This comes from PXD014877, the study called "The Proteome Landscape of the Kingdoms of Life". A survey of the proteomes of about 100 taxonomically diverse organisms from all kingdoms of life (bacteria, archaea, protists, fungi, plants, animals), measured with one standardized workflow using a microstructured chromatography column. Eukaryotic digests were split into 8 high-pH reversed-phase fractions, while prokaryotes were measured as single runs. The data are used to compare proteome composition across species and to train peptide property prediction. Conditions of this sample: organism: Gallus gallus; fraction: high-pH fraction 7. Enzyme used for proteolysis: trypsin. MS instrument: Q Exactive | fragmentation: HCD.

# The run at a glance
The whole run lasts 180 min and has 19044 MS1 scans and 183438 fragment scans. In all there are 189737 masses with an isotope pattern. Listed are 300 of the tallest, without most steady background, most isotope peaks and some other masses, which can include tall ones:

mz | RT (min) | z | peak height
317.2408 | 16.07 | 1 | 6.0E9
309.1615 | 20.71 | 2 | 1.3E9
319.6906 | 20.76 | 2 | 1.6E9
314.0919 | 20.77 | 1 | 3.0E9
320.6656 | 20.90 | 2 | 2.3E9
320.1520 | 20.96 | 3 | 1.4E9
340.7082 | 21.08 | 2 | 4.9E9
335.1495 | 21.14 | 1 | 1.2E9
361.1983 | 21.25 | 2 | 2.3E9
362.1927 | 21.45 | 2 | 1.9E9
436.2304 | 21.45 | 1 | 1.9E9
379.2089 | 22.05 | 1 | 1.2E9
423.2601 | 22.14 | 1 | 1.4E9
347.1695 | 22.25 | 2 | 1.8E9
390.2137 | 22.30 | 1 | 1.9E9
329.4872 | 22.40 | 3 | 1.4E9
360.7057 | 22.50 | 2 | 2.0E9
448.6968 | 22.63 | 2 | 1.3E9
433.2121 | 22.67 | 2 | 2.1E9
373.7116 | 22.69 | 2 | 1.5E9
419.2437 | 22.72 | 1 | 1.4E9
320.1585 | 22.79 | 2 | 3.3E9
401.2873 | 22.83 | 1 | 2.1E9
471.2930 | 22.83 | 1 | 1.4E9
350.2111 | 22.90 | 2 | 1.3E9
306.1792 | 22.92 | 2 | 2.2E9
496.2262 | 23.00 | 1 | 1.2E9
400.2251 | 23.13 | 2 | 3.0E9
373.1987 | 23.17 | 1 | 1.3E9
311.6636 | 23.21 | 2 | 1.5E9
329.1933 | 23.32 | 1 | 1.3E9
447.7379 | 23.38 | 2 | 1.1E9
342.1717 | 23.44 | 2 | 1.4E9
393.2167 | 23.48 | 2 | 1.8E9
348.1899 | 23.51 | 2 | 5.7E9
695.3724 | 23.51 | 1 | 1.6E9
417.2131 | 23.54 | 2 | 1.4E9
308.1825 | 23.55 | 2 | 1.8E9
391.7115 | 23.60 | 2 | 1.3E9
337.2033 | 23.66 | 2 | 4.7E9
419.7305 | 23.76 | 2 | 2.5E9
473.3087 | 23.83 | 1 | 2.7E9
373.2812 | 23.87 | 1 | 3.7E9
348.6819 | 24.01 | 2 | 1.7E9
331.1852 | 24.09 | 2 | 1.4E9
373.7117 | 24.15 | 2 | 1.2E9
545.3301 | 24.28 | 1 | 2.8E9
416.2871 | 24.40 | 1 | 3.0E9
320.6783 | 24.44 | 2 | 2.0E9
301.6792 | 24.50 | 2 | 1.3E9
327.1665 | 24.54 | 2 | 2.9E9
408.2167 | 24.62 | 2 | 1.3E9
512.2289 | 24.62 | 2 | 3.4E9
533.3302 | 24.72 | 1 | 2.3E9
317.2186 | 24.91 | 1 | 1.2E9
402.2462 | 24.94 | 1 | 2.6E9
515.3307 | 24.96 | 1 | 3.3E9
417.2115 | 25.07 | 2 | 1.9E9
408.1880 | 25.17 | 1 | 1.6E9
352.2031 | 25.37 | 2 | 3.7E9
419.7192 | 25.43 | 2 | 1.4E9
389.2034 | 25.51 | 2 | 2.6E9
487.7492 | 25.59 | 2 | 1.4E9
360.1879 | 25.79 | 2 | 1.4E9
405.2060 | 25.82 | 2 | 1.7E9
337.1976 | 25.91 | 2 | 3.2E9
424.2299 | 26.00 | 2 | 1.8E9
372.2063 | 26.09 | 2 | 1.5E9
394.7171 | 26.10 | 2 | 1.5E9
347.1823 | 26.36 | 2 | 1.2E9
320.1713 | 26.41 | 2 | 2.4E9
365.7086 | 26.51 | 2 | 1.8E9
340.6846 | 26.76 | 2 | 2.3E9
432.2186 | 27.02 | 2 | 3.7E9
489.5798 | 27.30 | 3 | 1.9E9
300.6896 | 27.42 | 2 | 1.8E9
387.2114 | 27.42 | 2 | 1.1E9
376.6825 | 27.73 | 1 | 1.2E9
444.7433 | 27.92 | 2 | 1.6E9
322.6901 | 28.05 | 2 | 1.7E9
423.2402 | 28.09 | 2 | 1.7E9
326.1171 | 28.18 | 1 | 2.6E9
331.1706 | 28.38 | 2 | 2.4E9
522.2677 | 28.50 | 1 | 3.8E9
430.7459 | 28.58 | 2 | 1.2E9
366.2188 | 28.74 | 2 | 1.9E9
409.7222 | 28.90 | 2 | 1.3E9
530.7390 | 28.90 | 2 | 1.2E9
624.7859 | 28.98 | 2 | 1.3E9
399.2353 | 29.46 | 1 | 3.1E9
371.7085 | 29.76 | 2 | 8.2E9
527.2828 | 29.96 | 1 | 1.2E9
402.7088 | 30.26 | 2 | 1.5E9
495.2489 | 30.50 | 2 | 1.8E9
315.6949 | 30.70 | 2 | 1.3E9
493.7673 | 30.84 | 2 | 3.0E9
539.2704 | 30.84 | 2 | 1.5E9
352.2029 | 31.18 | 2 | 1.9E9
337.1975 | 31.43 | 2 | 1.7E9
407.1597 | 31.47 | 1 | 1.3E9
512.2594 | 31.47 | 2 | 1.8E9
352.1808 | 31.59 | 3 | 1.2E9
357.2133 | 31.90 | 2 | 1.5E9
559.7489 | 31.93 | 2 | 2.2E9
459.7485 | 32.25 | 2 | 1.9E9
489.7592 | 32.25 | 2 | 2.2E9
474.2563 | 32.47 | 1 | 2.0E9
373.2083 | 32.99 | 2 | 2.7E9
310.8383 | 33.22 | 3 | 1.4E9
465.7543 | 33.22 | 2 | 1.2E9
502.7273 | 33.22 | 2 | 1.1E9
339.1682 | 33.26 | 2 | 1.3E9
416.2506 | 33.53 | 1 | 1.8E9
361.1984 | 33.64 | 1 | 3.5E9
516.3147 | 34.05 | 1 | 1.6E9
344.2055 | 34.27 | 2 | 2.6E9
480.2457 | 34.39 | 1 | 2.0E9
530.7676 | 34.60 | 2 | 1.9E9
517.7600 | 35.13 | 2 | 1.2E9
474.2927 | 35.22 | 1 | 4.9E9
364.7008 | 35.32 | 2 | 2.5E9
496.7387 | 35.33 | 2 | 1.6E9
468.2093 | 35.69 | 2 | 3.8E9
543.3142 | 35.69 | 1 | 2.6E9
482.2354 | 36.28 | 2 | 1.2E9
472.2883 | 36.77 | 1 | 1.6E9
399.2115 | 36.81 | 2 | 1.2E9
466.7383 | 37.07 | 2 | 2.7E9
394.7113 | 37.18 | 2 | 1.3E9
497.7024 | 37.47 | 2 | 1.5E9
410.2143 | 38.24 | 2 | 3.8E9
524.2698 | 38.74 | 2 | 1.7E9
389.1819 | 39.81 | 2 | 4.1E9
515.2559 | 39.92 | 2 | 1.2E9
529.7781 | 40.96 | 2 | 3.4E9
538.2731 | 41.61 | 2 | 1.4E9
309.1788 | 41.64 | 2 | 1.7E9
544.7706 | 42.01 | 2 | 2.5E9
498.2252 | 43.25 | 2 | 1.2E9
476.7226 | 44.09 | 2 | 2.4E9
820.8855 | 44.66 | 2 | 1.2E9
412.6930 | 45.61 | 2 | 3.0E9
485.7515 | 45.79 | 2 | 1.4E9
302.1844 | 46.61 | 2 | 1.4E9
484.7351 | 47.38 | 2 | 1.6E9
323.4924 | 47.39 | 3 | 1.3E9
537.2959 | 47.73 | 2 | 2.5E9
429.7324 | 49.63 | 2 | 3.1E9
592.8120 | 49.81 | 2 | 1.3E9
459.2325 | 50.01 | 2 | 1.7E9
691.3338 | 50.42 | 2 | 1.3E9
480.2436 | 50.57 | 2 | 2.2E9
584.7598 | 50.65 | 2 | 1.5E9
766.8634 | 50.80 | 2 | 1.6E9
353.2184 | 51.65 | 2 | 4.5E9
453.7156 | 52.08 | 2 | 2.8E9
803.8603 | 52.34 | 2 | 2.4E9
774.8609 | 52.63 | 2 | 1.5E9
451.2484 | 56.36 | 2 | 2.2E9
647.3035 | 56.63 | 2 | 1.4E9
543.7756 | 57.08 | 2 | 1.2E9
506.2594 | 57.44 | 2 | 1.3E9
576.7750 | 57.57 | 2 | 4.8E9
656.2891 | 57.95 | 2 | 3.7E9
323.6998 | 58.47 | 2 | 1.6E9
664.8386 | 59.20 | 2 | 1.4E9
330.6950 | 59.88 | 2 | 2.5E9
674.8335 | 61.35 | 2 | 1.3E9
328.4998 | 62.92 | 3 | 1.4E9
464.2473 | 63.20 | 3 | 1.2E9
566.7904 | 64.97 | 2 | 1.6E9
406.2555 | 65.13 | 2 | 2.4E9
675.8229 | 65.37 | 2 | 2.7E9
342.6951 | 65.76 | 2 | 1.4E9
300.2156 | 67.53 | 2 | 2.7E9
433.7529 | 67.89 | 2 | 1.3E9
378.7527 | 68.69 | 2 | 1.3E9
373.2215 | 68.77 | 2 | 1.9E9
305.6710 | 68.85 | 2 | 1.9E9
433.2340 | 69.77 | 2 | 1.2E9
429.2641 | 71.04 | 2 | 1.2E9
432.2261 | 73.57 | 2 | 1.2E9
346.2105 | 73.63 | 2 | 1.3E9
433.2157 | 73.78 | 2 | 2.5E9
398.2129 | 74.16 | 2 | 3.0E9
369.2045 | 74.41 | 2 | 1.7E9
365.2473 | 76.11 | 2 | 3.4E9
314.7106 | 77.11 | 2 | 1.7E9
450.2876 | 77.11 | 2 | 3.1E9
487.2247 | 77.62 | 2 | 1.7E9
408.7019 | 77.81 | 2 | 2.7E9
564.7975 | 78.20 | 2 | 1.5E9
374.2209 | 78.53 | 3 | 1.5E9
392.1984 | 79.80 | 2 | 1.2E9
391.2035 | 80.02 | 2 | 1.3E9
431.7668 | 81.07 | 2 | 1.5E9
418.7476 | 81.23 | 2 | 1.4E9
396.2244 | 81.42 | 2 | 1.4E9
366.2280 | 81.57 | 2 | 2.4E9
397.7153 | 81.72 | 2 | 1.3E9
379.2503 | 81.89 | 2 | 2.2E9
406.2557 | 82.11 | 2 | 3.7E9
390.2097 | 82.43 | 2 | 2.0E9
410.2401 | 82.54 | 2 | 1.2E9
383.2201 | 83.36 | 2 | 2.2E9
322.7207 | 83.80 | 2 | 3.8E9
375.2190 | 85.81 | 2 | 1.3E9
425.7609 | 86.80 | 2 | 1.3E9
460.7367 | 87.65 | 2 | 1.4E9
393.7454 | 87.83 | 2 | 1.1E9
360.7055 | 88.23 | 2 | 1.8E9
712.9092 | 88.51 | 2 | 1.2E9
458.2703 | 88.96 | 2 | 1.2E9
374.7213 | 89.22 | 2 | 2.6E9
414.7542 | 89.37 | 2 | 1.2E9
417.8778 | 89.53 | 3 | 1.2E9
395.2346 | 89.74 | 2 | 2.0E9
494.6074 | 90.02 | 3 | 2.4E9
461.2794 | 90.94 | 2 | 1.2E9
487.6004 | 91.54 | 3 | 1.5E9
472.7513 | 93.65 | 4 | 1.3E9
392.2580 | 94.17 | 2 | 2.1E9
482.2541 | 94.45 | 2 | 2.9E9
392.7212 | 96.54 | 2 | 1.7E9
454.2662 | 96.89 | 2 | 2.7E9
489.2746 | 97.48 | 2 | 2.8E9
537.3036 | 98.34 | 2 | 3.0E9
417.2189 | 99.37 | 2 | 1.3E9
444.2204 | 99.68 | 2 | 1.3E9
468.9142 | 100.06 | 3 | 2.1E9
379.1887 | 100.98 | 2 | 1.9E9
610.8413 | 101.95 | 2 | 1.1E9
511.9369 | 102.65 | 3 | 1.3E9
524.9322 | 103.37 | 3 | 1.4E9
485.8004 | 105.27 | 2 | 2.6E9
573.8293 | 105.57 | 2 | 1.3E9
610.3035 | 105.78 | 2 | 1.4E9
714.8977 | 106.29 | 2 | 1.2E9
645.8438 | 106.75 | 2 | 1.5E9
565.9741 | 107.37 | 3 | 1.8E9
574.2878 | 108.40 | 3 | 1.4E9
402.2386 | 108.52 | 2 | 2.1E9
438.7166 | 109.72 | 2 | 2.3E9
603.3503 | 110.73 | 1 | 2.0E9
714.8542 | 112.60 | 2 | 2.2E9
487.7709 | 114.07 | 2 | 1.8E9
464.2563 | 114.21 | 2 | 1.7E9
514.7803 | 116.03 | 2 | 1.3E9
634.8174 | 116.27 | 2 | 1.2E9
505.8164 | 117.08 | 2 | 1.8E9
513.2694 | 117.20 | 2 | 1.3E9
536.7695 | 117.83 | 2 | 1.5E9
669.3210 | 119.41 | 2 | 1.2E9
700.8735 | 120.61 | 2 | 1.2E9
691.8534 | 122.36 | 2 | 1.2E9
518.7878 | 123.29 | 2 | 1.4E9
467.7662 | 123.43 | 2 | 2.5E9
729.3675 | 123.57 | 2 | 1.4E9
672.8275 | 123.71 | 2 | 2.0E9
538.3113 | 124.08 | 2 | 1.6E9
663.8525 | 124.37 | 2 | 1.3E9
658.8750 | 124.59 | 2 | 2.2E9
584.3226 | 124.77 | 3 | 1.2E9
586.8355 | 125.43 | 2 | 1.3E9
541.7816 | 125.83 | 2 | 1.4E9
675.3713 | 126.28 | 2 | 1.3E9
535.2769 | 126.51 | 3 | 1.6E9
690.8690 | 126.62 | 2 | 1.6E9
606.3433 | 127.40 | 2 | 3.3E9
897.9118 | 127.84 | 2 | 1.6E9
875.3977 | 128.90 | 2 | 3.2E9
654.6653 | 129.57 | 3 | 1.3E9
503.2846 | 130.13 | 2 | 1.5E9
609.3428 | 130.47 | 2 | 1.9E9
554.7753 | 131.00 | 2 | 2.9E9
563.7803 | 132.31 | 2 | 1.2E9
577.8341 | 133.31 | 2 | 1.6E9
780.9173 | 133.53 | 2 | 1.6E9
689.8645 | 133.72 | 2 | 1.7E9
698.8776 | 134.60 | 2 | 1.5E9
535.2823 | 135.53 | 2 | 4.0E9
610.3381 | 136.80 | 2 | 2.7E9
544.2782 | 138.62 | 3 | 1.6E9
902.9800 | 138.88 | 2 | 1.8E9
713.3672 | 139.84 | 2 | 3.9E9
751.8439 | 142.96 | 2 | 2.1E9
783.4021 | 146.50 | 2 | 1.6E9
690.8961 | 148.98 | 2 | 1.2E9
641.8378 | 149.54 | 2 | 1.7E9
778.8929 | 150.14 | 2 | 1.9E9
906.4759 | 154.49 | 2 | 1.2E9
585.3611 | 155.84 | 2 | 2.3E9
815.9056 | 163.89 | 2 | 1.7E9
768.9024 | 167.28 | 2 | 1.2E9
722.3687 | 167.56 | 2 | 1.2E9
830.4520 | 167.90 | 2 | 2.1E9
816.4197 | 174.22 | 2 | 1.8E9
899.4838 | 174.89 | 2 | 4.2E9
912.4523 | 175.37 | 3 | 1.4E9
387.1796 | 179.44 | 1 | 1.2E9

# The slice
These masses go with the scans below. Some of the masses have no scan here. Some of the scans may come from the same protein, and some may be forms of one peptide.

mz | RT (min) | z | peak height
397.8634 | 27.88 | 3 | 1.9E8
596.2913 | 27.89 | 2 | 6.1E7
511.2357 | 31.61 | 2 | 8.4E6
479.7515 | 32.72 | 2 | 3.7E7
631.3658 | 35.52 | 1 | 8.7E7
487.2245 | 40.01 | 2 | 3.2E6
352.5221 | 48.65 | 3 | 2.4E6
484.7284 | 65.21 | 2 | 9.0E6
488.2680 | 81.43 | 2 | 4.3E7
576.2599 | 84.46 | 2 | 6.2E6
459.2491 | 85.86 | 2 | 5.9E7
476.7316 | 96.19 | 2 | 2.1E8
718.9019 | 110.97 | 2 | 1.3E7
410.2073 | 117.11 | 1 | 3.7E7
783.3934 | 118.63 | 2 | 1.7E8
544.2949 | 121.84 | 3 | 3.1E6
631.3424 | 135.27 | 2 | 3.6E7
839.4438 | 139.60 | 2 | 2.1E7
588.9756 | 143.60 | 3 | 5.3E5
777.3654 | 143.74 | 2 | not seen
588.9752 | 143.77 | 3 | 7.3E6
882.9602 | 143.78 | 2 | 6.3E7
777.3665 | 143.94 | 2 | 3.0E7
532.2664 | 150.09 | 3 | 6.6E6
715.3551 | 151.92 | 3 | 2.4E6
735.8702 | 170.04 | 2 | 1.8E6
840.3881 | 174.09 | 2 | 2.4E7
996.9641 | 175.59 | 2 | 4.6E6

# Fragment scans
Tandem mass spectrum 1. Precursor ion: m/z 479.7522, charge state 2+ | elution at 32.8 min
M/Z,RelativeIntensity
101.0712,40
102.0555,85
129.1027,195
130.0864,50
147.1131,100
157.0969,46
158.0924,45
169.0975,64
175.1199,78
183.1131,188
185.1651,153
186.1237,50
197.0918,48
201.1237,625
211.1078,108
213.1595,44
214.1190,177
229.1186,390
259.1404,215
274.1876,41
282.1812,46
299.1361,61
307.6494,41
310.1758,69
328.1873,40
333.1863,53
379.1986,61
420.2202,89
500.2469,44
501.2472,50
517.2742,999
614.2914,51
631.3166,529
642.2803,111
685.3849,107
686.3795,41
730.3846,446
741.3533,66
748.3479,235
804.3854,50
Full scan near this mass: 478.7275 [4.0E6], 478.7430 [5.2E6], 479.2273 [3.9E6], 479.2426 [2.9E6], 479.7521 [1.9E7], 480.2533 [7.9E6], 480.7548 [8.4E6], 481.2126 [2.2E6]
Interpretation: EVVNPSTGR
Confidence in the match: 98%
Protein: WASH complex subunit 1 (WASHC1, Q5ZKA6)
Labelled peaks:
102.0555 a1
158.0924 y1-NH3
175.1199 y1
186.1237 internal VN-CO
201.1237 a2
211.1078 b2-H2O
214.1190 internal VN
229.1186 b2
259.1404 y5++
299.1361 internal NPS
307.6494 y6-NH3++
310.1758 b3-H2O
328.1873 b3
333.1863 y3
420.2202 y4
500.2469 y5-NH3
517.2742 y5
614.2914 y6-NH3
631.3166 y6
730.3846 y7

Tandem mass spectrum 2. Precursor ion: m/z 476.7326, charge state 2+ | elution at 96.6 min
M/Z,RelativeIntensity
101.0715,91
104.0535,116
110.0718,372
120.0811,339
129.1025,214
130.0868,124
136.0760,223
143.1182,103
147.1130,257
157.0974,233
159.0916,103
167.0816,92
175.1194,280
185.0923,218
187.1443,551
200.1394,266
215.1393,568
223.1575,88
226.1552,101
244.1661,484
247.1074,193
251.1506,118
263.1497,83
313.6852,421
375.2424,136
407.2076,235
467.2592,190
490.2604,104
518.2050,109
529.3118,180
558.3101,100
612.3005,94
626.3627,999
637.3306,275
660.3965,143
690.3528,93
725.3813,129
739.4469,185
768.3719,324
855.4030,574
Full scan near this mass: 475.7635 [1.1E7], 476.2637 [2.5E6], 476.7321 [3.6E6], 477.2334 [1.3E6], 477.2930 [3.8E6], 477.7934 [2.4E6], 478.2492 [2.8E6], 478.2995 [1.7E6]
Interpretation: PSMFDISR
Confidence in the match: 99%
Protein: Heat shock protein 75 kDa, mitochondrial (RCJMB04_2d7, Q5ZMF6)
Labelled peaks:
104.0535 immonium M
120.0811 immonium F
157.0974 a2
167.0816 b2-H2O
175.1194 y1
185.0923 b2
490.2604 y4
637.3306 y5
768.3719 y6
855.4030 y7

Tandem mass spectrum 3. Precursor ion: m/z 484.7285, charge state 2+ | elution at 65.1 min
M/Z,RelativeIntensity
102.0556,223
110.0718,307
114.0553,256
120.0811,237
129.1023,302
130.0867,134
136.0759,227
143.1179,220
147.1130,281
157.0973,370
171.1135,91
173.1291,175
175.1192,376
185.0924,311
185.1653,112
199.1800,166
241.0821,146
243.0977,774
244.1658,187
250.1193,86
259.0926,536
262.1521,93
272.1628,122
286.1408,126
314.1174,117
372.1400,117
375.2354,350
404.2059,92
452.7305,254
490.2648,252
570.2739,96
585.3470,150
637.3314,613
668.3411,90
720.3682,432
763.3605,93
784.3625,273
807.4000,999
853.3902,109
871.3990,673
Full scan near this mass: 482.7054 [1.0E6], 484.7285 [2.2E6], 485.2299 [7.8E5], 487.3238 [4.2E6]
Against scan 2, the neutral mass is about 15.99 Da heavier. Recurring here: scan 2's b2, y1, y4 and y5. Shifted by that mass: scan 2's y6 to 784.3625, y7 to 871.3990.
Interpretation: PSM[Oxidation]FDISR
Confidence in the match: 99%
Protein: Heat shock protein 75 kDa, mitochondrial (RCJMB04_2d7, Q5ZMF6)
Labelled peaks:
120.0811 immonium F
157.0973 a2
175.1192 y1
185.0924 b2
262.1521 y2
314.1174 b3-H2O
375.2354 y3
452.7305 prec-CH4SO++
490.2648 y4
637.3314 y5
720.3682 y6-CH4SO
784.3625 y6
807.4000 y7-CH4SO
853.3902 y7-H2O
871.3990 y7

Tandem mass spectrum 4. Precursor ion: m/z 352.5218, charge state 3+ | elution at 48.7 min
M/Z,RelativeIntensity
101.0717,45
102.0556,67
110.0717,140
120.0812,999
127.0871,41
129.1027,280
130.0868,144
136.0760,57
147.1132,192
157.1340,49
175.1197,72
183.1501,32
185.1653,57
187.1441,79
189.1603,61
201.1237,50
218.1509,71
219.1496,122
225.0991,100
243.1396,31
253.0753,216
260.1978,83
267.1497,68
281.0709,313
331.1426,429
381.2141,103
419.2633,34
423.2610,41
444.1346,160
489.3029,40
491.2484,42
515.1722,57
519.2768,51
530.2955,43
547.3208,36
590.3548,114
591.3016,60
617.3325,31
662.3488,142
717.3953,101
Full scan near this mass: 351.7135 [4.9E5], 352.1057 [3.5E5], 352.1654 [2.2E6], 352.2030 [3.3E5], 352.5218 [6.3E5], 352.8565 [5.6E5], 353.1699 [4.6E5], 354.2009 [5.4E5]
Interpretation: FFVDQSK[Carbamidomethyl]K
Confidence in the match: 75%
Protein: Heat shock protein 75 kDa, mitochondrial (RCJMB04_2d7, Q5ZMF6), if the peptide is right
Labelled peaks:
101.0717 immonium Q
120.0812 immonium F
129.1027 y1-H2O
130.0868 y1-NH3
147.1132 y1
267.1497 a2
381.2141 y6++
419.2633 y3
530.2955 y4-NH3
547.3208 y4
662.3488 y5

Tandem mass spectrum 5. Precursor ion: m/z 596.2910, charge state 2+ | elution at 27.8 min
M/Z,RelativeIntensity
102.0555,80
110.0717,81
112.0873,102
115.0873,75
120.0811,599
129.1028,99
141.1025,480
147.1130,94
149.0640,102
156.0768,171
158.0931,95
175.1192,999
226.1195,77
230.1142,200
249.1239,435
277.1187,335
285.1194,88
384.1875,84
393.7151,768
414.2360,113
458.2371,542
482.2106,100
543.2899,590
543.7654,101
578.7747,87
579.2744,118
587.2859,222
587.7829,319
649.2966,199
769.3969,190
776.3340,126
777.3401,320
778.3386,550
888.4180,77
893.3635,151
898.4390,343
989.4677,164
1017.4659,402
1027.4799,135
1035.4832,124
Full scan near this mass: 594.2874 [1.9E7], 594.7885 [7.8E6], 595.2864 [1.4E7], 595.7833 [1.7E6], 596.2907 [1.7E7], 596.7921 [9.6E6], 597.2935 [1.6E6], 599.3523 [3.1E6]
Interpretation: FEESRPAAER
Confidence in the match: 90%
Protein: Heat shock protein 75 kDa, mitochondrial (RCJMB04_2d7, Q5ZMF6)
Labelled peaks:
102.0555 immonium E
112.0873 immonium R-NH3
120.0811 immonium F
158.0931 y1-NH3
175.1192 y1
249.1239 a2
277.1187 b2
393.7151 y7++
458.2371 y8++
543.2899 y5
587.2859 prec-H2O++
587.7829 prec-NH3++
649.2966 b5
769.3969 y7-NH3
888.4180 b8
898.4390 y8-NH3
989.4677 a9
1017.4659 b9
1027.4799 y9-NH3

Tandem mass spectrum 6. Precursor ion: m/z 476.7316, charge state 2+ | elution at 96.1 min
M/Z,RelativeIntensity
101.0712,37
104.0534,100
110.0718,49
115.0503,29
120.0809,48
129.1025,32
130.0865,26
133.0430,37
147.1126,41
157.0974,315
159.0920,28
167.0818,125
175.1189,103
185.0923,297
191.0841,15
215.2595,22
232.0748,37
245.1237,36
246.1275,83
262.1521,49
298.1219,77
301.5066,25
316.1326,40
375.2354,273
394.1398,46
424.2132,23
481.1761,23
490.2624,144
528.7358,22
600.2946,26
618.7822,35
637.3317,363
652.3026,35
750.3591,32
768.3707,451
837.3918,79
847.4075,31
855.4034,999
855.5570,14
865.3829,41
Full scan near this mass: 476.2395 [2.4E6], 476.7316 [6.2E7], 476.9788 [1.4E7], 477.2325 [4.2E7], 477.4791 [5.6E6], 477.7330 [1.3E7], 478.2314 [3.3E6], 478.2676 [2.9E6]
Same precursor as scan 2. Shared peaks include scan 2's b2, y1, y4, y5, y6 and y7.
Interpretation: PSMFDISR
Confidence in the match: 99%
Protein: Heat shock protein 75 kDa, mitochondrial (RCJMB04_2d7, Q5ZMF6)
Labelled peaks:
104.0534 immonium M
120.0809 immonium F
157.0974 a2
167.0818 b2-H2O
175.1189 y1
185.0923 b2
245.1237 y2-NH3
262.1521 y2
298.1219 b3-H2O
316.1326 b3
375.2354 y3
481.1761 internal SMFD
490.2624 y4
637.3317 y5
750.3591 y6-H2O
768.3707 y6
837.3918 y7-H2O
855.4034 y7

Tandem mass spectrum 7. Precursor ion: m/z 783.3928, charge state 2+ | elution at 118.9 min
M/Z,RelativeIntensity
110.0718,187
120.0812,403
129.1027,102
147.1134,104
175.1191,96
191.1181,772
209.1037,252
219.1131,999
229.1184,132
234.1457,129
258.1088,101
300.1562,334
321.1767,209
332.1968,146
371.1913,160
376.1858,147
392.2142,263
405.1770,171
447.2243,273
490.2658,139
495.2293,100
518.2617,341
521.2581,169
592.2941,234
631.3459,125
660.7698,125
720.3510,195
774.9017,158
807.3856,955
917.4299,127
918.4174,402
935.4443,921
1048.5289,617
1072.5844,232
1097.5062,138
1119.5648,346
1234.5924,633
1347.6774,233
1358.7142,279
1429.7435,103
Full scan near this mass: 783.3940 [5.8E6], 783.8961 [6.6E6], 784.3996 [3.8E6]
Interpretation: AFLDALQSQAEASSK
Confidence in the match: 99%
Protein: Heat shock protein 75 kDa, mitochondrial (RCJMB04_2d7, Q5ZMF6)
Labelled peaks:
120.0812 immonium F
129.1027 y1-H2O
147.1134 y1
191.1181 a2
219.1131 b2
229.1184 internal LD
234.1457 y2
300.1562 internal LDA
321.1767 y3
332.1968 b3
376.1858 internal FLD
392.2142 y4
447.2243 b4
490.2658 a5
518.2617 b5
521.2581 y5
592.2941 y6
631.3459 b6
720.3510 y7
807.3856 y8
917.4299 y9-H2O
918.4174 y9-NH3
935.4443 y9
1048.5289 y10
1119.5648 y11
1234.5924 y12
1347.6774 y13

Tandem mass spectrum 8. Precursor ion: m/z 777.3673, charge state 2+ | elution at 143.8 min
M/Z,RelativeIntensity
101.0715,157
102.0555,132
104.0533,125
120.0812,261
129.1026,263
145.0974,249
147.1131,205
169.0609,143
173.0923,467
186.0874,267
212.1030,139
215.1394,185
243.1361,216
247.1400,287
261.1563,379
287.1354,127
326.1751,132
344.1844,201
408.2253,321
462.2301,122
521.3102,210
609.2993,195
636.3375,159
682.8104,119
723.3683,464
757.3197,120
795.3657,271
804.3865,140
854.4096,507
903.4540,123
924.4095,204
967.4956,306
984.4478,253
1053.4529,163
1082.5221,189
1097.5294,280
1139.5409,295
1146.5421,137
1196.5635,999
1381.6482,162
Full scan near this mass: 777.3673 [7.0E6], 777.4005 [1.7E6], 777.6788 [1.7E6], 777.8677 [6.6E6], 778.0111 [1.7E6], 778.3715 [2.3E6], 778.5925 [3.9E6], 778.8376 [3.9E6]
Interpretation: ATGQGGDLMSDLFNK
Confidence in the match: 99%
Protein: WASH complex subunit 1 (WASHC1, Q5ZKA6)
Labelled peaks:
101.0715 immonium Q
104.0533 immonium M
120.0812 immonium F
129.1026 y1-H2O
145.0974 a2
147.1131 y1
173.0923 b2
186.0874 internal GQ
212.1030 b3-H2O
261.1563 y2
287.1354 internal TGQ
408.2253 y3
521.3102 y4
636.3375 y5
682.8104 y13-NH3++
723.3683 y6
854.4096 y7
967.4956 y8
1082.5221 y9
1139.5409 y10
1196.5635 y11
1381.6482 y13
Further peaks fit a co-eluting peptide: AFVHWYVGEGMEEGEFSEAR, 3+, precursor 777.34. Ions: y4 462.2301, y5 609.2993, y7 795.3657, b6 804.3865, b7 903.4540, y8 924.4095, y9 1053.4529, b10 1146.5421

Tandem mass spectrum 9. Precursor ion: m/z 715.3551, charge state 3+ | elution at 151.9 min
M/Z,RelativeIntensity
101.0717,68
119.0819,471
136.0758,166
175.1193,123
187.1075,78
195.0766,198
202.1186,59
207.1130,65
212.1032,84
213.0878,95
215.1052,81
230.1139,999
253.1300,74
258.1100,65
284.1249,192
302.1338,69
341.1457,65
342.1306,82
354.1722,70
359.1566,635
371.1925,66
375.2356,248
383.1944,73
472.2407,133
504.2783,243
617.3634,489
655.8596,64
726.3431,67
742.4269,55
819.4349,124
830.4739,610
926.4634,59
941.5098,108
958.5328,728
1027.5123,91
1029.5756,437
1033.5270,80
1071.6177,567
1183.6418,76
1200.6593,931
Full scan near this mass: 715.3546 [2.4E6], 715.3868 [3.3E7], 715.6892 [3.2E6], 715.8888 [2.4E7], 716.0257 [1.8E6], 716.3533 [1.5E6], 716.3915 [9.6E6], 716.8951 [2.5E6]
Interpretation: YESSALPAGQLTSLTEYASR
Confidence in the match: 60%
Protein: Heat shock protein 75 kDa, mitochondrial (RCJMB04_2d7, Q5ZMF6), if the peptide is right
Labelled peaks:
101.0717 immonium Q
136.0758 immonium Y
175.1193 y1
726.3431 y6
926.4634 y8
1027.5123 y9
Further peaks fit a co-eluting peptide: TQELQNVLESLR, 2+, precursor 715.39. Ions: b2 230.1139, b3 359.1566, y3 375.2356, b4 472.2407, y4 504.2783, y5 617.3634, y7 830.4739, y8 958.5328, y9 1071.6177, y10 1200.6593

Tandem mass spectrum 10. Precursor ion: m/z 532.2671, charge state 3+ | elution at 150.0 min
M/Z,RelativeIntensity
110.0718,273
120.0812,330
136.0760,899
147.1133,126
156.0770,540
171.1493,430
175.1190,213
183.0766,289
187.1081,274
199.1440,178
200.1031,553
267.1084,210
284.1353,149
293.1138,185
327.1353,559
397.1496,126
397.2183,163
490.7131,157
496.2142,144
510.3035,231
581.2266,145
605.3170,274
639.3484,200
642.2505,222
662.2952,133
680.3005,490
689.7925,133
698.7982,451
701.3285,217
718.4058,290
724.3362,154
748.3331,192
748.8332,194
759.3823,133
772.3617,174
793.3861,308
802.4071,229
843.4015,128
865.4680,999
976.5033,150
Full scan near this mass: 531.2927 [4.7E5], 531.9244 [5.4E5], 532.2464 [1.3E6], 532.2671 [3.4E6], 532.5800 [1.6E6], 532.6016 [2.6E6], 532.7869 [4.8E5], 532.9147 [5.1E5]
Interpretation: SPHSGDVLYELLQH
Confidence in the match: 99%
Protein: Transcription factor ETV6 (ETV6, P41212, Homo sapiens)
Labelled peaks:
110.0718 immonium H
136.0760 immonium Y
156.0770 y1
267.1084 y2-NH3
284.1353 y2
397.1496 internal HSGD
397.2183 y3
510.3035 y4
581.2266 b6
639.3484 y5
662.2952 b7-H2O
680.3005 b7
793.3861 b8
802.4071 y6

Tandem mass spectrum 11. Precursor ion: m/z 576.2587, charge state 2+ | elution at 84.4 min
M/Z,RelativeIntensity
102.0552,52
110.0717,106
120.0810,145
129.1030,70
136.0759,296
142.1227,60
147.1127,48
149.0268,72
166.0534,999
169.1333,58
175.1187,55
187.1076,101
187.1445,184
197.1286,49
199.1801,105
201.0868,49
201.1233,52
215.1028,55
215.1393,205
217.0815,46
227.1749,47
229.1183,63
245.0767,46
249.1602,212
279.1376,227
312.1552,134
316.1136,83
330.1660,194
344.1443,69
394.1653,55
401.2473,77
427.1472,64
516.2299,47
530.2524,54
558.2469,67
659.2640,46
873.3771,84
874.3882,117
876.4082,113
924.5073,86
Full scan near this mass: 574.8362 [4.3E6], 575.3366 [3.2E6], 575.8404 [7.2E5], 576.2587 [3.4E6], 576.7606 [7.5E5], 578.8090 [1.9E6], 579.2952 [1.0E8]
Interpretation: LTDVEAEDLM[Oxidation]
Confidence in the match: 99%
Protein: Heat shock protein 75 kDa, mitochondrial (RCJMB04_2d7, Q5ZMF6)
Labelled peaks:
102.0552 immonium E
166.0534 y1
187.1076 internal DV-CO
187.1445 a2
197.1286 b2-H2O
201.0868 internal EA
201.1233 internal VE-CO
215.1028 internal DV
215.1393 b2
217.0815 internal TD
229.1183 internal VE
245.0767 internal ED
279.1376 y2
312.1552 b3-H2O
316.1136 internal AED
330.1660 b3
344.1443 internal DVE
394.1653 y3
873.3771 b8

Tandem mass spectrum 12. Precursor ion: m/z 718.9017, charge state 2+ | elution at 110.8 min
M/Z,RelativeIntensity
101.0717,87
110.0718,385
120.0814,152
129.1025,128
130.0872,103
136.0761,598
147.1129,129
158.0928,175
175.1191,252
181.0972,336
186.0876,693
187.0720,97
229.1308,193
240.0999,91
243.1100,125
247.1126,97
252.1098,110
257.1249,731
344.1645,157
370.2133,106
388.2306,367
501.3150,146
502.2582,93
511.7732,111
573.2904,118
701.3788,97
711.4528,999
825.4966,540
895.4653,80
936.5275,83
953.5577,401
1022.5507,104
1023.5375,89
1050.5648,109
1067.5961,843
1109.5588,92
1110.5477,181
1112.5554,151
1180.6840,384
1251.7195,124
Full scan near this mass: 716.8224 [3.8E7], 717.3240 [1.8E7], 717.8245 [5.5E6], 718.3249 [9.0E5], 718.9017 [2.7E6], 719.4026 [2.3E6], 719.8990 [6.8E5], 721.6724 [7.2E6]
Interpretation: NAALNQNPLINVR
Confidence in the match: 99%
Protein: Transmembrane protein 259 (TMEM259, A0A8V1AGP7)
Labelled peaks:
101.0717 immonium Q
158.0928 a2
175.1191 y1
186.0876 b2
229.1308 a3
240.0999 b3-NH3
243.1100 internal NQ
257.1249 b3
370.2133 b4
388.2306 y3
501.3150 y4
711.4528 y6
825.4966 y7
936.5275 y8-NH3
953.5577 y8
1050.5648 y9-NH3
1067.5961 y9
1180.6840 y10
1251.7195 y11

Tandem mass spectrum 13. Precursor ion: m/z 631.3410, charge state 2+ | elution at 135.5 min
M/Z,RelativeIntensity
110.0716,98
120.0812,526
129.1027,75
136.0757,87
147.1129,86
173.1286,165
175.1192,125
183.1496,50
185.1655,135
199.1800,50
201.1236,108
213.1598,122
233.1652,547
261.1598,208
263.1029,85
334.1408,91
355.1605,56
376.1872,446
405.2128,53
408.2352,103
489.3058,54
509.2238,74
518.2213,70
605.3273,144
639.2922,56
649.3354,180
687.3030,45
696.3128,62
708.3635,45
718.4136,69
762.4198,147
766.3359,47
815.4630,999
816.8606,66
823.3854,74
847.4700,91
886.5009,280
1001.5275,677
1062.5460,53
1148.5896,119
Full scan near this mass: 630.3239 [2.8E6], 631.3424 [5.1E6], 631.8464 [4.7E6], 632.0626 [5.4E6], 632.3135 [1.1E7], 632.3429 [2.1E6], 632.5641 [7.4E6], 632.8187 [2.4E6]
Interpretation: LFDAPLSITER
Confidence in the match: 99%
Protein: WASH complex subunit 1 (WASHC1, Q5ZKA6)
Labelled peaks:
120.0812 immonium F
173.1286 internal LS-CO
175.1192 y1
201.1236 internal LS
233.1652 a2
261.1598 b2
263.1029 internal FD
334.1408 internal FDA
376.1872 b3
405.2128 y3
408.2352 y7++
605.3273 y5
718.4136 y6
815.4630 y7
886.5009 y8
1001.5275 y9
1148.5896 y10

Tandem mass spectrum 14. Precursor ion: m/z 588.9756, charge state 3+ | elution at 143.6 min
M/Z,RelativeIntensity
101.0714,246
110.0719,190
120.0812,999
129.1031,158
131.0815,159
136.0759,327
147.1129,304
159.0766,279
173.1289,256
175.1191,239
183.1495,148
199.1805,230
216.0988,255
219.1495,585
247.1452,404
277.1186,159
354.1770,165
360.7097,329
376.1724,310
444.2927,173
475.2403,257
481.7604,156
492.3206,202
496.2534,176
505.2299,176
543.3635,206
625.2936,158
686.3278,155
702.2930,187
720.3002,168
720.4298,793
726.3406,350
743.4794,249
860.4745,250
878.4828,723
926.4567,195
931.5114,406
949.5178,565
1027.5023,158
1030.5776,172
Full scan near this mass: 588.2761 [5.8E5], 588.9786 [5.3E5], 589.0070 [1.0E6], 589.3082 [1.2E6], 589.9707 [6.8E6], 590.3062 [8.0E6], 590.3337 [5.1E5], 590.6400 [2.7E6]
Interpretation: SALPAGQLTSLTEYASR
Confidence in the match: 90%
Protein: Heat shock protein 75 kDa, mitochondrial (RCJMB04_2d7, Q5ZMF6)
Labelled peaks:
101.0714 immonium Q
131.0815 a2
136.0759 immonium Y
159.0766 b2
175.1191 y1
496.2534 y4
625.2936 y5
726.3406 y6
926.4567 y8
1027.5023 y9

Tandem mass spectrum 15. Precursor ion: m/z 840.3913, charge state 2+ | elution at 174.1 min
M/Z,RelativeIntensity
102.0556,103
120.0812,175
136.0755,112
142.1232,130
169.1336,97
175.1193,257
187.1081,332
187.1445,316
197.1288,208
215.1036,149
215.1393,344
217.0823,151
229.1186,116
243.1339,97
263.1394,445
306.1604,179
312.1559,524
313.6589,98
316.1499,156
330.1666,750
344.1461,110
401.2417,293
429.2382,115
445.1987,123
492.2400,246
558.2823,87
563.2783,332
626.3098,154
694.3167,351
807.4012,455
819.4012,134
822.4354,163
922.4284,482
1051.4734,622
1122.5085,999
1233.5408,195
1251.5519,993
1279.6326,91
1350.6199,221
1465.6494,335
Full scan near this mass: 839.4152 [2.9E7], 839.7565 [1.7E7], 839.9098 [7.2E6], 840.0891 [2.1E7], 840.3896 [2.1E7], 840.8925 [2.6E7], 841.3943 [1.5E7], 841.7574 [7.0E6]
Compared with scan 11, the neutral mass is about 528.27 Da heavier. Recurring here: that scan's b2 and b3. Moved by the same mass: scan 11's y1 to 694.3167 (y5 here), y2 to 807.4012 (y6 here), y3 to 922.4284 (y7 here).
Interpretation: LTDVEAEDLMAWMR
Confidence in the match: 99%
Protein: Heat shock protein 75 kDa, mitochondrial (RCJMB04_2d7, Q5ZMF6)
Labelled peaks:
102.0556 immonium E
175.1193 y1
187.1081 internal DV-CO
187.1445 a2
197.1288 b2-H2O
215.1036 internal DV
215.1393 b2
217.0823 internal TD
229.1186 internal VE
306.1604 y2
312.1559 b3-H2O
316.1499 internal TDV
330.1666 b3
344.1461 internal DVE
401.2417 a4
429.2382 b4
492.2400 y3
558.2823 b5
563.2783 y4
694.3167 y5
807.4012 y6
922.4284 y7
1051.4734 y8
1122.5085 y9
1233.5408 y10-H2O
1251.5519 y10
1350.6199 y11
1465.6494 y12

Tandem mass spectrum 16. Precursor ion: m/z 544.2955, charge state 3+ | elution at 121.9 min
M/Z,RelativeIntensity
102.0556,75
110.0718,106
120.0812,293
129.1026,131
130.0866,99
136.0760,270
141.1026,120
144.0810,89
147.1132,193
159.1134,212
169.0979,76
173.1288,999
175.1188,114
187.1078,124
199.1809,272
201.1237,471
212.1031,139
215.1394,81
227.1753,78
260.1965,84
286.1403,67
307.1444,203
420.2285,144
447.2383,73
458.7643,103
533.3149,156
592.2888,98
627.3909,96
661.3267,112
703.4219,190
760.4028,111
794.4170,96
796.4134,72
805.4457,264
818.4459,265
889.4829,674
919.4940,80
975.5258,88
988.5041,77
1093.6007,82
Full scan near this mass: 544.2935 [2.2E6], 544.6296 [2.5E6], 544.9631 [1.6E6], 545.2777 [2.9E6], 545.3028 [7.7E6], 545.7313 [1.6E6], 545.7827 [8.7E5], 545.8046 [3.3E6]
Interpretation: LISVETDIVVDHYK
Confidence in the match: 90%
Protein: Heat shock protein 75 kDa, mitochondrial (RCJMB04_2d7, Q5ZMF6)
Labelled peaks:
102.0556 immonium E
110.0718 immonium H
129.1026 y1-H2O
130.0866 y1-NH3
136.0760 immonium Y
147.1132 y1
199.1809 a2
227.1753 b2
447.2383 y3
661.3267 y5
760.4028 y6
988.5041 y8

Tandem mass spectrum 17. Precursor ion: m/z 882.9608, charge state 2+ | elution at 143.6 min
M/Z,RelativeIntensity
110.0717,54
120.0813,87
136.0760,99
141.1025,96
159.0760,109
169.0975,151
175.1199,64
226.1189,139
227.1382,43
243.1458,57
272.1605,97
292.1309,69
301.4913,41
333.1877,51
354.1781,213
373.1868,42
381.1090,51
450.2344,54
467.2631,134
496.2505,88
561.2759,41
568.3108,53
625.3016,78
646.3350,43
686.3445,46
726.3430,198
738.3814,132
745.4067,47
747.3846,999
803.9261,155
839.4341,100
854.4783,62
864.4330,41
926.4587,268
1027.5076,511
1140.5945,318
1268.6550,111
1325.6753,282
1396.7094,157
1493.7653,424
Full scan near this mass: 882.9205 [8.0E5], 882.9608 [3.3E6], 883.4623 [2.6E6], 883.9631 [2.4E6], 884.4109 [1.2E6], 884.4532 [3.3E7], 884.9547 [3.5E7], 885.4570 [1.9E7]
Same neutral mass as scan 14, in a different charge state and at about the same time. Recurring here: that scan's b2, y1, y4, y5, y6, y8 and y9.
Interpretation: SALPAGQLTSLTEYASR
Confidence in the match: 99%
Protein: Heat shock protein 75 kDa, mitochondrial (RCJMB04_2d7, Q5ZMF6)
Labelled peaks:
136.0760 immonium Y
141.1025 internal PA-CO
159.0760 b2
169.0975 internal PA
175.1199 y1
226.1189 internal PAG
272.1605 b3
333.1877 y3
354.1781 internal PAGQ
467.2631 internal PAGQL
496.2505 y4
568.3108 internal PAGQLT
625.3016 y5
726.3430 y6
738.3814 y14-H2O++
747.3846 y14++
803.9261 y15++
839.4341 y7
926.4587 y8
1027.5076 y9
1140.5945 y10
1268.6550 y11
1325.6753 y12
1396.7094 y13
1493.7653 y14

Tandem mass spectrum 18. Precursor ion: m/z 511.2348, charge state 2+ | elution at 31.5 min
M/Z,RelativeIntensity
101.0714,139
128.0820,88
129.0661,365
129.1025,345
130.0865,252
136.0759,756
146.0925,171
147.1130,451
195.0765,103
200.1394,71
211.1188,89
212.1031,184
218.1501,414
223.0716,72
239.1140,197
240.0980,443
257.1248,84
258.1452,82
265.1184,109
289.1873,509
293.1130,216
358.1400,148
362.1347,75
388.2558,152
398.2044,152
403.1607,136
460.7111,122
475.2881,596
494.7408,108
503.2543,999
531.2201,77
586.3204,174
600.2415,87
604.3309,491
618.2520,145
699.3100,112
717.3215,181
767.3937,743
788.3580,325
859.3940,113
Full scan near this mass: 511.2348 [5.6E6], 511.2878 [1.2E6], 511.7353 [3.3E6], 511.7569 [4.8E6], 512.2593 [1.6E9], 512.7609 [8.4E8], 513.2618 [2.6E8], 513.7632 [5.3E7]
Interpretation: TPDEIM[Oxidation]SGR
Confidence in the match: 60%
Protein: Transcription factor ETV6 (ETV6, P41212, Homo sapiens), if the peptide is right
Labelled peaks:
460.7111 y8++

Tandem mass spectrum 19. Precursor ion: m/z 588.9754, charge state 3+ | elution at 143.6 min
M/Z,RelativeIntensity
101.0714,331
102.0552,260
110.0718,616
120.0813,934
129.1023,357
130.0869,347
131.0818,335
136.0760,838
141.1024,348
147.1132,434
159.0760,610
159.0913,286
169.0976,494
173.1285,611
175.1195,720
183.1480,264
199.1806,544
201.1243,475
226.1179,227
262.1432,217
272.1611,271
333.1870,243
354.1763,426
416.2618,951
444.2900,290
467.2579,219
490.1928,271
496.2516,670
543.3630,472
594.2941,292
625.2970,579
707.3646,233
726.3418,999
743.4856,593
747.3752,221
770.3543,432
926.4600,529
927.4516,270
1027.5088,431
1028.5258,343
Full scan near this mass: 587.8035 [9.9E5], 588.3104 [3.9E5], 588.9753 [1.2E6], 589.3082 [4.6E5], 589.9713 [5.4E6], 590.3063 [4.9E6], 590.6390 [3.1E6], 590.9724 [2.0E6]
The same precursor as scan 14 and at about the same time. Recurring here: that scan's b2, y1, y4, y5, y6, y8 and y9.
Interpretation: SALPAGQLTSLTEYASR
Confidence in the match: 99%
Protein: Heat shock protein 75 kDa, mitochondrial (RCJMB04_2d7, Q5ZMF6)
Labelled peaks:
101.0714 immonium Q
102.0552 immonium E
131.0818 a2
136.0760 immonium Y
159.0760 b2
175.1195 y1
226.1179 internal PAG
272.1611 b3
333.1870 y3
354.1763 internal PAGQ
496.2516 y4
625.2970 y5
726.3418 y6
747.3752 y14++
926.4600 y8
1027.5088 y9

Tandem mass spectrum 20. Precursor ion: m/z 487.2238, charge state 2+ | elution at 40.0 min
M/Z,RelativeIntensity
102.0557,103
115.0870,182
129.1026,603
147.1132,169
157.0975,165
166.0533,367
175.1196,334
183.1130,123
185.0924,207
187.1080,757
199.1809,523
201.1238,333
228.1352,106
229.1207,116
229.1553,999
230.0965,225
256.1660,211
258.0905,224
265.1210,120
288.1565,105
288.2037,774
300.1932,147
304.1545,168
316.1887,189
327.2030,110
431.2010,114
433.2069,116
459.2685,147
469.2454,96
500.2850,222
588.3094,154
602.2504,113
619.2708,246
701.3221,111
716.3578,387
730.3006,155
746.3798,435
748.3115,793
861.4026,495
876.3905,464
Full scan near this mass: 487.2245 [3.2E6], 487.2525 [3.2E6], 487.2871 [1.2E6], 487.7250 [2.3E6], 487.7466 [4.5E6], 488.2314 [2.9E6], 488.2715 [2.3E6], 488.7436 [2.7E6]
Interpretation: PC[Carbamidomethyl]SEPDLR
Confidence in the match: 98%
Protein: Transmembrane protein 259 (TMEM259, A0A8V1AGP7)
Labelled peaks:
102.0557 immonium E
175.1196 y1
230.0965 a2
258.0905 b2
288.2037 y2
500.2850 y4
716.3578 y6
876.3905 y7

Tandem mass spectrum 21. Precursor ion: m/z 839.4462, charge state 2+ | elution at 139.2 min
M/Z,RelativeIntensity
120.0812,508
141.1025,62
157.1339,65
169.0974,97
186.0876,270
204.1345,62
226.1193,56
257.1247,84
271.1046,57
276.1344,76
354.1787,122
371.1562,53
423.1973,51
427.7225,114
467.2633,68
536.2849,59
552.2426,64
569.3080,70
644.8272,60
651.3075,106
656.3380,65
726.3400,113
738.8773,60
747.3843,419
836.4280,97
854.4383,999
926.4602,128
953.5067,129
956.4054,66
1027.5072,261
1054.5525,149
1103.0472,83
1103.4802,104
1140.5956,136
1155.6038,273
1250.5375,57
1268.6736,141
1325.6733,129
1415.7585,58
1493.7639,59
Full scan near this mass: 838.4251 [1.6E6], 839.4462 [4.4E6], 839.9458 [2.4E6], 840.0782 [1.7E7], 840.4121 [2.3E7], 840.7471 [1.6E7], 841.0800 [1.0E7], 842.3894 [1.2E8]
Against scan 19, the neutral mass is about 87.03 Da lighter. Recurring here: scan 19's y6, y8, y9 and y14++.
Interpretation: ALPAGQLTSLTEYASR
Confidence in the match: 90%
Protein: Heat shock protein 75 kDa, mitochondrial (RCJMB04_2d7, Q5ZMF6)
Labelled peaks:
157.1339 a2
226.1193 internal PAG
257.1247 internal AGQ
354.1787 internal PAGQ
467.2633 internal PAGQL
726.3400 y6
738.8773 y14-NH3++
747.3843 y14++
926.4602 y8
1027.5072 y9
1140.5956 y10
1325.6733 y12
1493.7639 y14

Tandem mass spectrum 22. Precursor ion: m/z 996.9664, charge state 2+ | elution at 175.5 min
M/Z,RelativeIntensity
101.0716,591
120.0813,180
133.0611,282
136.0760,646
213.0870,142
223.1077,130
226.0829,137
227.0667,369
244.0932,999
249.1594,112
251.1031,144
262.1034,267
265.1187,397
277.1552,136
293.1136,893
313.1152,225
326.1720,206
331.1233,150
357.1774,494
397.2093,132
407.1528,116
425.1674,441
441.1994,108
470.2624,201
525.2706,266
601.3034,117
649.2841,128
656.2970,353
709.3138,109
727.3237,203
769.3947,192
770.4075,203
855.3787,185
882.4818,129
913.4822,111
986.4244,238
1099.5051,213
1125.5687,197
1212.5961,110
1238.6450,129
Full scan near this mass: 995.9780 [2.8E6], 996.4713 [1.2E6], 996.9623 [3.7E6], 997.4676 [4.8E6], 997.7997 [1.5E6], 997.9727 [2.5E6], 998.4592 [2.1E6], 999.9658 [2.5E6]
Interpretation: DSQPDLAQMLLDQIYEN
Confidence in the match: 99%
Protein: Heat shock protein 75 kDa, mitochondrial (RCJMB04_2d7, Q5ZMF6)
Labelled peaks:
101.0716 immonium Q
133.0611 y1
136.0760 immonium Y
213.0870 internal PD
244.0932 y2-H2O
249.1594 internal IY-CO
262.1034 y2
265.1187 internal YE-CO
277.1552 internal IY
293.1136 internal YE
313.1152 b3-H2O
326.1720 internal PDL
331.1233 b3
357.1774 internal LDQ
397.2093 internal PDLA
407.1528 y3-H2O
425.1674 y3
470.2624 internal LLDQ
525.2706 internal PDLAQ
649.2841 y5-NH3
656.2970 b6
709.3138 b7-H2O
727.3237 b7
855.3787 b8
986.4244 b9
1099.5051 b10
1212.5961 b11

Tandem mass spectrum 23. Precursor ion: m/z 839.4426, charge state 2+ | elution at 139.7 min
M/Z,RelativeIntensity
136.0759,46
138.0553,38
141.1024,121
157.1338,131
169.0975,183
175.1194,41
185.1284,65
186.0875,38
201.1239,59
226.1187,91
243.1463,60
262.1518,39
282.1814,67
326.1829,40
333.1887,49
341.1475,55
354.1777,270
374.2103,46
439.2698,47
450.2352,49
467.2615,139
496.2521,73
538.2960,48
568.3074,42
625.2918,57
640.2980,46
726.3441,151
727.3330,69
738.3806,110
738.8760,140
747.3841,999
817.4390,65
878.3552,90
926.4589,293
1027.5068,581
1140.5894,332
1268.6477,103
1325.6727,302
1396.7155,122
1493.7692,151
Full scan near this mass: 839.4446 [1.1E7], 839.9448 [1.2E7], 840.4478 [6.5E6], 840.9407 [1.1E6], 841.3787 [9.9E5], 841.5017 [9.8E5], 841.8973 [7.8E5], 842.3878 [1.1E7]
The same precursor as scan 21. Shared peaks include scan 21's y6, y8, y9, y10, y12, y14 and y14++.
Interpretation: ALPAGQLTSLTEYASR
Confidence in the match: 99%
Protein: Heat shock protein 75 kDa, mitochondrial (RCJMB04_2d7, Q5ZMF6)
Labelled peaks:
136.0759 immonium Y
141.1024 internal PA-CO
157.1338 a2
169.0975 internal PA
175.1194 y1
185.1284 b2
186.0875 internal GQ
201.1239 internal SL
226.1187 internal PAG
262.1518 y2
282.1814 b3
333.1887 y3
354.1777 internal PAGQ
467.2615 internal PAGQL
496.2521 y4
538.2960 b6
568.3074 internal PAGQLT
625.2918 y5
726.3441 y6
738.3806 y14-H2O++
738.8760 y14-NH3++
747.3841 y14++
926.4589 y8
1027.5068 y9
1140.5894 y10
1268.6477 y11
1325.6727 y12
1396.7155 y13
1493.7692 y14

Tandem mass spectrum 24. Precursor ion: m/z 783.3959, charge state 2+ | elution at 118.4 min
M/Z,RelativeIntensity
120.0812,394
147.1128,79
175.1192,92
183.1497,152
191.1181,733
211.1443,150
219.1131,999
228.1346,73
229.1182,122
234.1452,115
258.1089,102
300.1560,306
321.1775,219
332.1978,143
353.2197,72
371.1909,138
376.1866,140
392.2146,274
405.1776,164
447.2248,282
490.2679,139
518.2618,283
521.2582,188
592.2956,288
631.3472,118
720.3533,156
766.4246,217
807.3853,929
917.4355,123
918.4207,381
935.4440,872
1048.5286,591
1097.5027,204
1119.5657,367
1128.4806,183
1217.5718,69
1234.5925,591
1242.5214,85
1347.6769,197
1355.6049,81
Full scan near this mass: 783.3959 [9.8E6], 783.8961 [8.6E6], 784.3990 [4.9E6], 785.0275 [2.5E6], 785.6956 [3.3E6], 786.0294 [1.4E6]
The same precursor as scan 7. Recurring here: scan 7's y6, y7, y8, y9, y10, y11, y12 and y13.
Interpretation: AFLDALQSQAEASSK
Confidence in the match: 99%
Protein: Heat shock protein 75 kDa, mitochondrial (RCJMB04_2d7, Q5ZMF6)
Labelled peaks:
120.0812 immonium F
147.1128 y1
191.1181 a2
219.1131 b2
229.1182 internal LD
234.1452 y2
300.1560 internal LDA
321.1775 y3
332.1978 b3
376.1866 internal FLD
392.2146 y4
447.2248 b4
490.2679 a5
518.2618 b5
521.2582 y5
592.2956 y6
631.3472 b6
720.3533 y7
807.3853 y8
917.4355 y9-H2O
918.4207 y9-NH3
935.4440 y9
1048.5286 y10
1119.5657 y11
1217.5718 y12-NH3
1234.5925 y12
1347.6769 y13

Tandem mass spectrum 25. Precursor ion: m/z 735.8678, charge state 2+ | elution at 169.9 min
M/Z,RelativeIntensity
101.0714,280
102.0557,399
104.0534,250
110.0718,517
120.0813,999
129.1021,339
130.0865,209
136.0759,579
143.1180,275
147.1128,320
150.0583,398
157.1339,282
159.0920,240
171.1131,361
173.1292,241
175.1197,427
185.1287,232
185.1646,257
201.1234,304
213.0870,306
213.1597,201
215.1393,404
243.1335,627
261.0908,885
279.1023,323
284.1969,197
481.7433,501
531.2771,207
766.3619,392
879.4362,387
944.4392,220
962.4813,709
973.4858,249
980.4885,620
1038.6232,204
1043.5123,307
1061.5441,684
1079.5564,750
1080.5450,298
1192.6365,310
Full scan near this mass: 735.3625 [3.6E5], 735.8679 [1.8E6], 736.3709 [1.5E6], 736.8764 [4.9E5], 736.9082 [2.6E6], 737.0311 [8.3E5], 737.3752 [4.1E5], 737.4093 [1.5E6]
Interpretation: LDTHPAMITVLEM
Confidence in the match: 99%
Protein: Heat shock protein 75 kDa, mitochondrial (RCJMB04_2d7, Q5ZMF6)
Labelled peaks:
102.0557 immonium E
104.0534 immonium M
110.0718 immonium H
150.0583 y1
185.1646 internal VL-CO
201.1234 a2
213.1597 internal VL
215.1393 internal IT
243.1335 internal LE
261.0908 y2-H2O
279.1023 y2
481.7433 b9-H2O++
531.2771 b10-H2O++
766.3619 b7
879.4362 b8
962.4813 b9-H2O
980.4885 b9
1061.5441 b10-H2O
1079.5564 b10
1192.6365 b11

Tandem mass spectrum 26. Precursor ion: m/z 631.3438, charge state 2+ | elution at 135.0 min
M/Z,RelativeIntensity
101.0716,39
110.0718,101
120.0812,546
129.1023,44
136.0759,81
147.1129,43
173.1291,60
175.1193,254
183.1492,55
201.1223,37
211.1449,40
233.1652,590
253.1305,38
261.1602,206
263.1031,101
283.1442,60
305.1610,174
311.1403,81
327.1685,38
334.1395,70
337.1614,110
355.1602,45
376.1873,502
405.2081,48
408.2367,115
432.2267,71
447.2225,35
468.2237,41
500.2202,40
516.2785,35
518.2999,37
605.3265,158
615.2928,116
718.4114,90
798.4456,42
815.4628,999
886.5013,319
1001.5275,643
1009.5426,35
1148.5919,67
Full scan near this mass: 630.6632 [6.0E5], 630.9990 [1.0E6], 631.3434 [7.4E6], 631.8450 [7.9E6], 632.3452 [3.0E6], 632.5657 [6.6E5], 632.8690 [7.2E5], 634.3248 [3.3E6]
The same precursor as scan 13. Recurring here: scan 13's y3, y5, y6, y7, y7++, y8, y9 and y10.
Interpretation: LFDAPLSITER
Confidence in the match: 99%
Protein: WASH complex subunit 1 (WASHC1, Q5ZKA6)
Labelled peaks:
120.0812 immonium F
173.1291 internal LS-CO
175.1193 y1
183.1492 internal PL-CO
201.1223 internal LS
211.1449 internal PL
233.1652 a2
261.1602 b2
263.1031 internal FD
334.1395 internal FDA
376.1873 b3
405.2081 y3
408.2367 y7++
447.2225 b4
605.3265 y5
718.4114 y6
815.4628 y7
886.5013 y8
1001.5275 y9
1148.5919 y10

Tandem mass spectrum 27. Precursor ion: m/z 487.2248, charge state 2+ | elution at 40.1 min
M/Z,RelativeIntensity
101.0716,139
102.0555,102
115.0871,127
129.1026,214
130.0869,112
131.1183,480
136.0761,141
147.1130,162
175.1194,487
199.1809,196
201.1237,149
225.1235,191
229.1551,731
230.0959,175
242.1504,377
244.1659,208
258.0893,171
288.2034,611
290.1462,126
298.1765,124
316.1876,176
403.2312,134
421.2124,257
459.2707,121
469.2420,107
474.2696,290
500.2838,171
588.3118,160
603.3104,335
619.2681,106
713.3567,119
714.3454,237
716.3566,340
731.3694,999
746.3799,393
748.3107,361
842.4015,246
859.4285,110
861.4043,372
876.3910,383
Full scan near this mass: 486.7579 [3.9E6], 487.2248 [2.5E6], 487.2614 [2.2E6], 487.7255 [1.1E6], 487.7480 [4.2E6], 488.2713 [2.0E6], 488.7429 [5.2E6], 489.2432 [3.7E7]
The same precursor as scan 20 and at about the same time. Recurring here: scan 20's b2, y1, y2, y4, y6 and y7.
Interpretation: PC[Carbamidomethyl]SEPDLR
Confidence in the match: 99%
Protein: Transmembrane protein 259 (TMEM259, A0A8V1AGP7)
Labelled peaks:
102.0555 immonium E
175.1194 y1
230.0959 a2
258.0893 b2
288.2034 y2
403.2312 y3
500.2838 y4
716.3566 y6
876.3910 y7

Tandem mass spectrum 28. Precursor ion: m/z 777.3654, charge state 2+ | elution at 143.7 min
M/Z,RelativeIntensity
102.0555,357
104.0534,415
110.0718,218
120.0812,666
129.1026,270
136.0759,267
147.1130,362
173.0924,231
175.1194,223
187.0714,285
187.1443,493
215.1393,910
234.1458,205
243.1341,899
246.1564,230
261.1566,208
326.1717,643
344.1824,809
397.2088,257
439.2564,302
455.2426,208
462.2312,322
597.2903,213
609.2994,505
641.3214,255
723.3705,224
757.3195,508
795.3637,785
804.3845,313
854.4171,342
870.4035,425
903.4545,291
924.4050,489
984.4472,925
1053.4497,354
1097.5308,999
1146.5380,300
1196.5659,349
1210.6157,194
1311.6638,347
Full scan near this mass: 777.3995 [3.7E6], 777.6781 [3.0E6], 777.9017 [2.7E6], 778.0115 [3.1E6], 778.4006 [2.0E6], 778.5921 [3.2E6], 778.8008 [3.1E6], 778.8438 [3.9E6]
The same precursor as scan 8 and at about the same time. Recurring here: that scan's b2, y1, y2, y6, y7 and y11.
Interpretation: ATGQGGDLMSDLFNK
Confidence in the match: 90%
Protein: WASH complex subunit 1 (WASHC1, Q5ZKA6)
Labelled peaks:
104.0534 immonium M
120.0812 immonium F
129.1026 y1-H2O
147.1130 y1
173.0924 b2
261.1566 y2
723.3705 y6
854.4171 y7
1196.5659 y11
Further peaks fit a co-eluting peptide: AFVHWYVGEGMEEGEFSEAR, 3+, precursor 777.34. Ions: y1 175.1194, y2 246.1564, b4 455.2426, y4 462.2312, y5 609.2994, b5 641.3214, y7 795.3637, b6 804.3845, b7 903.4545, y8 924.4050, y9 1053.4497, b10 1146.5380

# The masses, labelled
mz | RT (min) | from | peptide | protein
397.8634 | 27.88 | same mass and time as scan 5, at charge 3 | FEESRPAAER | Heat shock protein 75 kDa, mitochondrial (Q5ZMF6)
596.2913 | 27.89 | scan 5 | FEESRPAAER | Heat shock protein 75 kDa, mitochondrial (Q5ZMF6)
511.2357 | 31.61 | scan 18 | TPDEIM[Oxidation]SGR (uncertain) | ETV6, if the peptide is right
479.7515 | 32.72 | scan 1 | EVVNPSTGR | WASHC1
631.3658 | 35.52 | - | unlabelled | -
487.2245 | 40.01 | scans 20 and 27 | PC[Carbamidomethyl]SEPDLR | TMEM259
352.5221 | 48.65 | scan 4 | FFVDQSK[Carbamidomethyl]K (uncertain) | Heat shock protein 75 kDa, mitochondrial (Q5ZMF6), if the peptide is right
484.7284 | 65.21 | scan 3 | PSM[Oxidation]FDISR | Heat shock protein 75 kDa, mitochondrial (Q5ZMF6)
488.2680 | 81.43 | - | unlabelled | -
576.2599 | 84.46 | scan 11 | LTDVEAEDLM[Oxidation] | Heat shock protein 75 kDa, mitochondrial (Q5ZMF6)
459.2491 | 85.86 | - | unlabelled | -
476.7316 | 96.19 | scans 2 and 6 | PSMFDISR | Heat shock protein 75 kDa, mitochondrial (Q5ZMF6)
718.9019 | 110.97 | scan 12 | NAALNQNPLINVR | TMEM259
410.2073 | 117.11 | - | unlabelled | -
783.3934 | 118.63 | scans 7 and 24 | AFLDALQSQAEASSK | Heat shock protein 75 kDa, mitochondrial (Q5ZMF6)
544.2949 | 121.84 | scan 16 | LISVETDIVVDHYK | Heat shock protein 75 kDa, mitochondrial (Q5ZMF6)
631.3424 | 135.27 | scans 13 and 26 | LFDAPLSITER | WASHC1
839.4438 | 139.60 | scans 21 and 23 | ALPAGQLTSLTEYASR | Heat shock protein 75 kDa, mitochondrial (Q5ZMF6)
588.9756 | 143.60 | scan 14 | SALPAGQLTSLTEYASR | Heat shock protein 75 kDa, mitochondrial (Q5ZMF6)
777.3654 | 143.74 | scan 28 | ATGQGGDLMSDLFNK | WASHC1
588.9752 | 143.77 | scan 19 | SALPAGQLTSLTEYASR | Heat shock protein 75 kDa, mitochondrial (Q5ZMF6)
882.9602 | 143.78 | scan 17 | SALPAGQLTSLTEYASR | Heat shock protein 75 kDa, mitochondrial (Q5ZMF6)
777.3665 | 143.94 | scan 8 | ATGQGGDLMSDLFNK | WASHC1
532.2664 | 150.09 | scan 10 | SPHSGDVLYELLQH | ETV6
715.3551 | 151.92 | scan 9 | YESSALPAGQLTSLTEYASR (uncertain) | Heat shock protein 75 kDa, mitochondrial (Q5ZMF6), if the peptide is right
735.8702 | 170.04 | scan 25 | LDTHPAMITVLEM | Heat shock protein 75 kDa, mitochondrial (Q5ZMF6)
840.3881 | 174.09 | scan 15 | LTDVEAEDLMAWMR | Heat shock protein 75 kDa, mitochondrial (Q5ZMF6)
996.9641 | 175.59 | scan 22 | DSQPDLAQMLLDQIYEN | Heat shock protein 75 kDa, mitochondrial (Q5ZMF6)

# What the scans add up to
- Scans 1, 8, 13, 26 and 28: 3 peptides of WASH complex subunit 1 (WASHC1, Q5ZKA6). These scans cover residues 211-221, 359-367 and 406-420 of its 476 residues.
- Scans 2, 3, 5, 6, 7, 11, 14, 15, 16, 17, 19, 21, 22, 23, 24 and 25: 10 peptides of Heat shock protein 75 kDa, mitochondrial (RCJMB04_2d7, Q5ZMF6). These scans cover residues 182-196, 350-357, 473-489, 547-560, 564-587, 603-615 and 659-675 of its 704 residues. Scans 4 and 9 may belong here too.
- Scans 12, 20 and 27: 2 peptides of Transmembrane protein 259 (TMEM259, A0A8V1AGP7). These scans cover residues 28-40 and 710-717 of its 720 residues.